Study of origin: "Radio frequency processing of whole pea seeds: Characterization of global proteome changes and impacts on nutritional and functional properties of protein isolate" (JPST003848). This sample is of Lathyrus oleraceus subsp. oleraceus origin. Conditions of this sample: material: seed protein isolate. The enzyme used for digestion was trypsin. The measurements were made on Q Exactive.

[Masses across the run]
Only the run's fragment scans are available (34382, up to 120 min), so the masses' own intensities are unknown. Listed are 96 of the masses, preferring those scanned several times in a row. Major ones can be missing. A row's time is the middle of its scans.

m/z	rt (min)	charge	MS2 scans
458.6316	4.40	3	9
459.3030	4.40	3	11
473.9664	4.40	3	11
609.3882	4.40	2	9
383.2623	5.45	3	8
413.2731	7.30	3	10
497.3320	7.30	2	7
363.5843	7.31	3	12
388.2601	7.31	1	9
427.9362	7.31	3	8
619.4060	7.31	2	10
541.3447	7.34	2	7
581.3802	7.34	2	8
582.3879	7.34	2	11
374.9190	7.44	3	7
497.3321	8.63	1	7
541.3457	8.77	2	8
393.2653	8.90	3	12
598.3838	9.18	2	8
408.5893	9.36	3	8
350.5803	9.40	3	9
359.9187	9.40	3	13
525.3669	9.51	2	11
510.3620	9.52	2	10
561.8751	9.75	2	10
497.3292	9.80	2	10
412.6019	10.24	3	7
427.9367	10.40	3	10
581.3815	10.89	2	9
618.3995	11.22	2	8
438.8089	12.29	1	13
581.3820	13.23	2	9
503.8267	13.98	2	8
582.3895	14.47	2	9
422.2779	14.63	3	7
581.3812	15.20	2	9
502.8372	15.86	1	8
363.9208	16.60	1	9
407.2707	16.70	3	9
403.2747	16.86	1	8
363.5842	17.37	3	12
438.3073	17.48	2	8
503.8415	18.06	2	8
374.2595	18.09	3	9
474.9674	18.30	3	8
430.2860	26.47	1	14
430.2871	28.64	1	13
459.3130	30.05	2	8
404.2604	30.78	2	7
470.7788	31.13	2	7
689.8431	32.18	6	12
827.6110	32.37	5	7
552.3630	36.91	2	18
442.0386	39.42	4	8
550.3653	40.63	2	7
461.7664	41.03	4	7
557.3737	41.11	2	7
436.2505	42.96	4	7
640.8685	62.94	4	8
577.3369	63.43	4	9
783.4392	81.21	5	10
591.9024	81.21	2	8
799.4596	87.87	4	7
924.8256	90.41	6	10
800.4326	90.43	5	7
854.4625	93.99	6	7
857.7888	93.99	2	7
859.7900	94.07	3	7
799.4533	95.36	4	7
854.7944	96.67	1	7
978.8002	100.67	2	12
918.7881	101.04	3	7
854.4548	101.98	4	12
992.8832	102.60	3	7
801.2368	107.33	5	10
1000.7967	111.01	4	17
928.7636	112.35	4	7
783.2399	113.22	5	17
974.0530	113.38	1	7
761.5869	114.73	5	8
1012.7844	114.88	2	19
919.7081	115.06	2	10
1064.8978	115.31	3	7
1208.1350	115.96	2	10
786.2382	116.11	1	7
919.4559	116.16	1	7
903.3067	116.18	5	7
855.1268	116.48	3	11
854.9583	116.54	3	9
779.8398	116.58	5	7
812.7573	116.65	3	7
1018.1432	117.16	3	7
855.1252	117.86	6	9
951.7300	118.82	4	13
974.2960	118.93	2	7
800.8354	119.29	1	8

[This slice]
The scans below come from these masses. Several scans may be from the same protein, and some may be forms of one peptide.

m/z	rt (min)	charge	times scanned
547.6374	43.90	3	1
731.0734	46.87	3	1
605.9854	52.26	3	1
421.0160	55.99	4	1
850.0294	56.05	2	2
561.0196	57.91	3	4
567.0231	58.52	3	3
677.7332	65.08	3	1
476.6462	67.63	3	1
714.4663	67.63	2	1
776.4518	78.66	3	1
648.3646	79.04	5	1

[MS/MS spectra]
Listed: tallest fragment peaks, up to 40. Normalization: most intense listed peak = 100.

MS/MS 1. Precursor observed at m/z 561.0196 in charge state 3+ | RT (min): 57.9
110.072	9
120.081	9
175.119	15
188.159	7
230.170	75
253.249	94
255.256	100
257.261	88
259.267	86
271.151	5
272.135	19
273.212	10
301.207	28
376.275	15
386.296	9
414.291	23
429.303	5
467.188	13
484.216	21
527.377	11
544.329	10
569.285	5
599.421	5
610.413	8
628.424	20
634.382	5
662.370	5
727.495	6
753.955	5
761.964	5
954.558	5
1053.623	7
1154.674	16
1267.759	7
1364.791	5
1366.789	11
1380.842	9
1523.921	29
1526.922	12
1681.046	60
Suggested sequence: (tmt)-AILTVLK(tmt)PDD(-h2o)R - 85%
Fragment matches: 175.119 (y1) | 272.135 (y2) | 484.216 (y4) | 954.558 (y6) | 1053.623 (y7) | 1154.674 (y8) | 1267.759 (y9) | 634.382 (y9++) | 1380.842 (y10) | 301.207 (b1) | 414.291 (b2) | 527.377 (b3) | 628.424 (b4) | 727.495 (b5) | 599.421 (b7++) | 467.188 (y4-NH3) | 610.413 (b4-H2O) | 273.212 (a1) | 386.296 (a2) | 1681.046 (parent) | 230.170 (intact tag)

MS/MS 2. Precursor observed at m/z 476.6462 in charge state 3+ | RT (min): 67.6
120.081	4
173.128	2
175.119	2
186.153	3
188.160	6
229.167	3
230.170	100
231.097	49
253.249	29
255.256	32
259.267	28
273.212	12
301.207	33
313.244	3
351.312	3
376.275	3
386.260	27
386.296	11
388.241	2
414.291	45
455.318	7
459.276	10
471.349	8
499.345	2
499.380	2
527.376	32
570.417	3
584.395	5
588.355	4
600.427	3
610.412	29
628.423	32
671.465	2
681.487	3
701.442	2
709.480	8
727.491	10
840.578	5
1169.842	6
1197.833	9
Against scan 1, this peptide measures about 253.12 Da lighter. Shared peaks include scan 1's b1, b2, b3, b4 and b5. Moved by the same mass: scan 1's y4 to 231.097 (y2 here), y6 to 701.442 (y4 here).
Suggested sequence: (tmt)-AILTVLK(tmt)PD - 99%
Fragment matches: 231.097 (y2) | 588.355 (y3) | 701.442 (y4) | 301.207 (b1) | 414.291 (b2) | 527.376 (b3) | 628.423 (b4) | 727.491 (b5) | 840.578 (b6) | 1197.833 (b7) | 610.412 (b4-H2O) | 709.480 (b5-H2O) | 273.212 (a1) | 386.296 (a2) | 499.380 (a3) | 600.427 (a4) | 1169.842 (a7) | 455.318 (int. K(tmt)P) | 471.349 (int. LK(tmt)) | 570.417 (int. VLK(tmt)) | 671.465 (int. TVLK(tmt)) | 230.170 (intact tag)

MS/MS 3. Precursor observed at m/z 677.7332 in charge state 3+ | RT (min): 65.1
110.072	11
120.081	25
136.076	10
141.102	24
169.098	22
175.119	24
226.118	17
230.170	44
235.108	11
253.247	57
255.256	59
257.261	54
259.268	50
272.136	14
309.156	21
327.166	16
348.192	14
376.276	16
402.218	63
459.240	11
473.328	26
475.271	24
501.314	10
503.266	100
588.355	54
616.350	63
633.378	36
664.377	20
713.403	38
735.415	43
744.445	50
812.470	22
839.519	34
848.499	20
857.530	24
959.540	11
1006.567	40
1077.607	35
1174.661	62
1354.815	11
Suggested sequence: GDTIK(tmt)LPAGTIAYLVNR - 99%
Fragment matches: 175.119 (y1) | 501.314 (y4) | 664.377 (y5) | 735.415 (y6) | 848.499 (y7) | 1006.567 (y9) | 1077.607 (y10) | 1174.661 (y11) | 744.445 (b5) | 857.530 (b6) | 272.136 (y2-NH3) | 839.519 (b6-H2O) | 226.118 (int. PAG) | 327.166 (int. PAGT) | 348.192 (int. IAY) | 136.076 (imm(Y)) | 230.170 (intact tag)

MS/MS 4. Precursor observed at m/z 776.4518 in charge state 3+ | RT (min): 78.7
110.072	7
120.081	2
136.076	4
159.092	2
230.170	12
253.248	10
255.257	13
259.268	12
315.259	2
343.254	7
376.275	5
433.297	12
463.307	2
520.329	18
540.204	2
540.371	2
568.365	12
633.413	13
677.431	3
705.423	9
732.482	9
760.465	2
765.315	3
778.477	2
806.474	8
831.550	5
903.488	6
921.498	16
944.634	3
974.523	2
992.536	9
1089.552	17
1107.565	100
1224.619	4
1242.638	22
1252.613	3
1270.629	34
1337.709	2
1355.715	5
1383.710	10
Suggested sequence: (tmt)-LPQHTDADYILVVLSGK(tmt) - 99%
Fragment matches: 376.275 (y1) | 433.297 (y2) | 520.329 (y3) | 633.413 (y4) | 732.482 (y5) | 831.550 (y6) | 944.634 (y7) | 343.254 (b1) | 568.365 (b3) | 705.423 (b4) | 806.474 (b5) | 921.498 (b6) | 992.536 (b7) | 1107.565 (b8) | 1270.629 (b9) | 1383.710 (b10) | 903.488 (b6-H2O) | 974.523 (b7-H2O) | 1089.552 (b8-H2O) | 1252.613 (b9-H2O) | 315.259 (a1) | 540.371 (a3) | 677.431 (a4) | 778.477 (a5) | 1242.638 (a9) | 1355.715 (a10) | 110.072 (imm(H)) | 136.076 (imm(Y)) | 230.170 (intact tag)

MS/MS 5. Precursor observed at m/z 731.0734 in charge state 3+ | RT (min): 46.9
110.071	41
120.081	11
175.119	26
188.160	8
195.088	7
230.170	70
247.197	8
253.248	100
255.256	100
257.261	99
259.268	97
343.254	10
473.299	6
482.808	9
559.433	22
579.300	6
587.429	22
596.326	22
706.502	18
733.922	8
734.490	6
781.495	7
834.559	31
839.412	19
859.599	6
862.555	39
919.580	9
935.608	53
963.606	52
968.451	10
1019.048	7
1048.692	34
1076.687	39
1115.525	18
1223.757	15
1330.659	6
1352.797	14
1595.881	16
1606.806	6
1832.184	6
Suggested sequence: (tmt)-K(tmt)FQTLFENENGHIR - 99%
Fragment matches: 175.119 (y1) | 596.326 (y5) | 839.412 (y7) | 968.451 (y8) | 1115.525 (y9) | 587.429 (b1) | 734.490 (b2) | 862.555 (b3) | 963.606 (b4) | 1076.687 (b5) | 1223.757 (b6) | 1352.797 (b7) | 733.922 (b8++) | 1595.881 (b9) | 579.300 (y5-NH3) | 473.299 (b4-H2O++) | 559.433 (a1) | 706.502 (a2) | 834.559 (a3) | 935.608 (a4) | 1048.692 (a5) | 195.088 (int. GH) | 110.071 (imm(H)) | 120.081 (imm(F)) | 230.170 (intact tag)

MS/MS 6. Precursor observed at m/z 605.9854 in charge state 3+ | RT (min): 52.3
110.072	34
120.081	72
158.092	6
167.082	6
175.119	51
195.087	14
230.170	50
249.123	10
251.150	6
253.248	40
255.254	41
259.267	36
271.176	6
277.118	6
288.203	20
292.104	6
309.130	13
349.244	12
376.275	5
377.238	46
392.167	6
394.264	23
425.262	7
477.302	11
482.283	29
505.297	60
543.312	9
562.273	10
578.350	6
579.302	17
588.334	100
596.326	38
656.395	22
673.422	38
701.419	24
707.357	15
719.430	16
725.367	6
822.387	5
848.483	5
Against scan 5, this peptide measures about 375.26 Da lighter. Recurring here: that scan's y1 and y5. Shifted by that mass: scan 5's b4 to 588.334 (b3 here), b5 to 701.419 (b4 here), b6 to 848.483 (b5 here).
Suggested sequence: (tmt)-FQT(-h2o)LFENENGHIR - 85%
Fragment matches: 175.119 (y1) | 288.203 (y2) | 425.262 (y3) | 482.283 (y4) | 596.326 (y5) | 725.367 (y6) | 377.238 (b1) | 505.297 (b2) | 588.334 (b3) | 701.419 (b4) | 848.483 (b5) | 158.092 (y1-NH3) | 271.176 (y2-NH3) | 579.302 (y5-NH3) | 707.357 (y6-H2O) | 822.387 (y7-NH3) | 349.244 (a1) | 477.302 (a2) | 673.422 (a4) | 195.087 (int. GH) | 249.123 (int. FE-CO) | 251.150 (int. HI) | 277.118 (int. FE) | 309.130 (int. NGH) | 110.072 (imm(H)) | 120.081 (imm(F)) | 230.170 (intact tag)

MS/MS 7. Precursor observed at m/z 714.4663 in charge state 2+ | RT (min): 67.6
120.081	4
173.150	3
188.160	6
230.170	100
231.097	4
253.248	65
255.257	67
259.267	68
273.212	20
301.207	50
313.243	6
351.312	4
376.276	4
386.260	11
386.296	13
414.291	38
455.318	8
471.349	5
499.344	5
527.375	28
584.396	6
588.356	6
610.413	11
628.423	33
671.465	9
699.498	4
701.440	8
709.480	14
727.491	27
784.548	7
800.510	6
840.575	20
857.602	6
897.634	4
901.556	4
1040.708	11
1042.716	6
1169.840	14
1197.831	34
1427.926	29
Same neutral mass as scan 2, at another charge and at about the same time. Recurring here: scan 2's b3, b4, b5, b6, b7, y2, y3 and y4.
Suggested sequence: (tmt)-AILTVLK(tmt)PD - 99%
Fragment matches: 231.097 (y2) | 588.356 (y3) | 701.440 (y4) | 800.510 (y5) | 901.556 (y6) | 301.207 (b1) | 414.291 (b2) | 527.375 (b3) | 628.423 (b4) | 727.491 (b5) | 840.575 (b6) | 1197.831 (b7) | 610.413 (b4-H2O) | 709.480 (b5-H2O) | 273.212 (a1) | 386.296 (a2) | 699.498 (a5) | 1169.840 (a7) | 1427.926 (parent) | 455.318 (int. K(tmt)P) | 471.349 (int. LK(tmt)) | 671.465 (int. TVLK(tmt)) | 230.170 (intact tag)

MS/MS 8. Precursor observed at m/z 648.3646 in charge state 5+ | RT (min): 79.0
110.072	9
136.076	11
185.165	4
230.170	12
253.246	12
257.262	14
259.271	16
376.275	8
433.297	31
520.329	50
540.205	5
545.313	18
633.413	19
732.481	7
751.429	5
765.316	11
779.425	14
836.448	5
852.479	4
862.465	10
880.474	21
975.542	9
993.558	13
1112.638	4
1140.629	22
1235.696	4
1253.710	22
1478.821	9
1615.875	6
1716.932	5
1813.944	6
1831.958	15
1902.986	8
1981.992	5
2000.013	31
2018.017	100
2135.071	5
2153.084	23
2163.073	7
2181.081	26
Compared with scan 4, the neutral mass is about 910.45 Da heavier. Shared peaks include scan 4's y1, y2, y3, y4 and y5. Shifted by that mass: that scan's b1 to 1253.710 (b8 here), b3 to 1478.821 (b10 here), b4 to 1615.875 (b11 here), b5 to 1716.932 (b12 here), b6 to 1831.958 (b13 here).
Suggested sequence: (tmt)-SK(succ)PHTIFLPQHTDADYILVVLSGK(tmt) - 90%
Fragment matches: 376.275 (y1) | 433.297 (y2) | 520.329 (y3) | 633.413 (y4) | 732.481 (y5) | 545.313 (b2) | 779.425 (b4) | 880.474 (b5) | 993.558 (b6) | 1140.629 (b7) | 1253.710 (b8) | 1478.821 (b10) | 1615.875 (b11) | 1716.932 (b12) | 1831.958 (b13) | 1902.986 (b14) | 2018.017 (b15) | 2181.081 (b16) | 862.465 (b5-H2O) | 975.542 (b6-H2O) | 1235.696 (b8-H2O) | 1813.944 (b13-H2O) | 2000.013 (b15-H2O) | 2163.073 (b16-H2O) | 751.429 (a4) | 852.479 (a5) | 2153.084 (a16) | 110.072 (imm(H)) | 136.076 (imm(Y)) | 230.170 (intact tag)

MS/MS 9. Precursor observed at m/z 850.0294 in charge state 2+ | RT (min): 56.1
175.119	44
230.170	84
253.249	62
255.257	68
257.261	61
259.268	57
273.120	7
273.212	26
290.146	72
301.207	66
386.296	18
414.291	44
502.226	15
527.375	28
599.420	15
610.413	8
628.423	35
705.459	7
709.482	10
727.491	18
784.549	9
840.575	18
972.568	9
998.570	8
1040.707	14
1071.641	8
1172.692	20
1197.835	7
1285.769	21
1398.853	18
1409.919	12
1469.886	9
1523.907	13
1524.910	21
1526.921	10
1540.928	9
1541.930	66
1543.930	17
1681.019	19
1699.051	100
Against scan 1, this peptide measures about 18.01 Da heavier. Recurring here: that scan's b1, b2, b3, b4, b5, b7++ and y1. Shifted by that mass: scan 1's y2 to 290.146, y4 to 502.226, y6 to 972.568, y7 to 1071.641, y8 to 1172.692.
Suggested sequence: (tmt)-AILTVLK(tmt)PDDR - 99%
Fragment matches: 175.119 (y1) | 290.146 (y2) | 502.226 (y4) | 972.568 (y6) | 1071.641 (y7) | 1172.692 (y8) | 1285.769 (y9) | 1398.853 (y10) | 301.207 (b1) | 414.291 (b2) | 527.375 (b3) | 628.423 (b4) | 727.491 (b5) | 840.575 (b6) | 1197.835 (b7) | 599.420 (b7++) | 1409.919 (b9) | 705.459 (b9++) | 273.120 (y2-NH3) | 610.413 (b4-H2O) | 709.482 (b5-H2O) | 273.212 (a1) | 386.296 (a2) | 1699.051 (parent) | 230.170 (intact tag)

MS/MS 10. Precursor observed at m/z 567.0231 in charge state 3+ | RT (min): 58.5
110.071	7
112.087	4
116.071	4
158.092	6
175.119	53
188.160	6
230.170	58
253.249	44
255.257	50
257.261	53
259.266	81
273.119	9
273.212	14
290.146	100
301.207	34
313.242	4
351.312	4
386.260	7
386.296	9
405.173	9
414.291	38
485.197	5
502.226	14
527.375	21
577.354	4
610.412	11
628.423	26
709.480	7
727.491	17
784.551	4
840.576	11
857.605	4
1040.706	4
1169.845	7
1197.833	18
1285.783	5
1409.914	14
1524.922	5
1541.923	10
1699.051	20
Same neutral mass as scan 9, in a different charge state, but 2 min later. The peaks in common include scan 9's b4, b5, b6, b7, b9, y1, y2 and y4.
Suggested sequence: (tmt)-AILTVLK(tmt)PDDR - 99%
Fragment matches: 175.119 (y1) | 290.146 (y2) | 405.173 (y3) | 502.226 (y4) | 301.207 (b1) | 414.291 (b2) | 527.375 (b3) | 628.423 (b4) | 727.491 (b5) | 840.576 (b6) | 1197.833 (b7) | 1409.914 (b9) | 158.092 (y1-NH3) | 273.119 (y2-NH3) | 485.197 (y4-NH3) | 610.412 (b4-H2O) | 709.480 (b5-H2O) | 273.212 (a1) | 386.296 (a2) | 1169.845 (a7) | 1699.051 (parent) | 112.087 (imm(R-NH3)) | 230.170 (intact tag)

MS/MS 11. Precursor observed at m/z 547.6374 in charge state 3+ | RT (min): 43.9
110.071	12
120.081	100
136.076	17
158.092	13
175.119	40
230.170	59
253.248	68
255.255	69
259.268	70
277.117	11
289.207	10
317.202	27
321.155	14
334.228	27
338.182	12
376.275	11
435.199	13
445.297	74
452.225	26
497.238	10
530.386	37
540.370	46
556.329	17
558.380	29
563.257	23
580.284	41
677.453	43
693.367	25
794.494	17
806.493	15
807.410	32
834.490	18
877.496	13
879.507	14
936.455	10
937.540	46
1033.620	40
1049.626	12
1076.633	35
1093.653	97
Suggested sequence: SK(tmt)IFENLQNYR - 99%
Fragment matches: 175.119 (y1) | 338.182 (y2) | 452.225 (y3) | 580.284 (y4) | 693.367 (y5) | 807.410 (y6) | 936.455 (y7) | 445.297 (b2) | 558.380 (b3) | 834.490 (b5) | 158.092 (y1-NH3) | 321.155 (y2-NH3) | 435.199 (y3-NH3) | 563.257 (y4-NH3) | 540.370 (b3-H2O) | 530.386 (a3) | 806.493 (a5) | 277.117 (int. FE) | 120.081 (imm(F)) | 136.076 (imm(Y)) | 230.170 (intact tag)

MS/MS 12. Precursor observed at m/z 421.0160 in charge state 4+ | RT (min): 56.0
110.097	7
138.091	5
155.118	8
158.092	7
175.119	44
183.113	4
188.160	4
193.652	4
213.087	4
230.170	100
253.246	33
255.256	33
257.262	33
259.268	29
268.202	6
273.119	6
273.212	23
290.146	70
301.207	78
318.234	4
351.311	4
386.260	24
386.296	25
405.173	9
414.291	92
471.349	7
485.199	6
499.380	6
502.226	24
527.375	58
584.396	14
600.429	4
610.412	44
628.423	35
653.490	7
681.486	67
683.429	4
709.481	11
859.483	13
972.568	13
Same neutral mass as scan 1, at another charge, but 2 min earlier. A modification may sit on another residue here, which would move the fragments between the two sites. Shared peaks include scan 1's b1, b2, b3 and y1.
Suggested sequence: (tmt)-AILT(-h2o)VLK(tmt)PDDR - 65%
Fragment matches: 175.119 (y1) | 290.146 (y2) | 405.173 (y3) | 502.226 (y4) | 859.483 (y5) | 972.568 (y6) | 301.207 (b1) | 414.291 (b2) | 527.375 (b3) | 610.412 (b4) | 709.481 (b5) | 158.092 (y1-NH3) | 273.119 (y2-NH3) | 485.199 (y4-NH3) | 273.212 (a1) | 386.296 (a2) | 499.380 (a3) | 681.486 (a5) | 155.118 (int. T(-h2o)V-CO) | 183.113 (int. T(-h2o)V) | 213.087 (int. PD) | 471.349 (int. LK(tmt)) | 683.429 (int. LK(tmt)PD) | 230.170 (intact tag)

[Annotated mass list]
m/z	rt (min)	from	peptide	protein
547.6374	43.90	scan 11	SK(tmt)IFENLQNYR	Vicilin (P13918)
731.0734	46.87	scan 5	(tmt)-K(tmt)FQTLFENENGHIR	Vicilin (P13918)
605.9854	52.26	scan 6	(tmt)-FQT(-h2o)LFENENGHIR	Vicilin (P13918)
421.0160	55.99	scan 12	(tmt)-AILT(-h2o)VLK(tmt)PDDR (uncertain)	Vicilin (P13918), if the peptide is right
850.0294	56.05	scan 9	(tmt)-AILTVLK(tmt)PDDR	Vicilin (P13918)
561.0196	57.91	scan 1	(tmt)-AILTVLK(tmt)PDD(-h2o)R	Vicilin (P13918)
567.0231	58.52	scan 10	(tmt)-AILTVLK(tmt)PDDR	Vicilin (P13918)
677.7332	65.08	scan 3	GDTIK(tmt)LPAGTIAYLVNR	Vicilin (P13918)
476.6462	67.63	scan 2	(tmt)-AILTVLK(tmt)PD	Vicilin (P13918)
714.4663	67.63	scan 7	(tmt)-AILTVLK(tmt)PD	Vicilin (P13918)
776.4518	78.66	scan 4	(tmt)-LPQHTDADYILVVLSGK(tmt)	Vicilin (P13918)
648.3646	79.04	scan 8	(tmt)-SK(succ)PHTIFLPQHTDADYILVVLSGK(tmt)	Vicilin (P13918)

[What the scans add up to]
- Scans 1, 2, 3, 4, 5, 6, 7, 8, 9, 10 and 11: 8 peptides of Vicilin (P13918). These scans cover residues 42-55, 64-74, 80-114 and 122-138 of its 459 residues. Scan 12 may belong here too.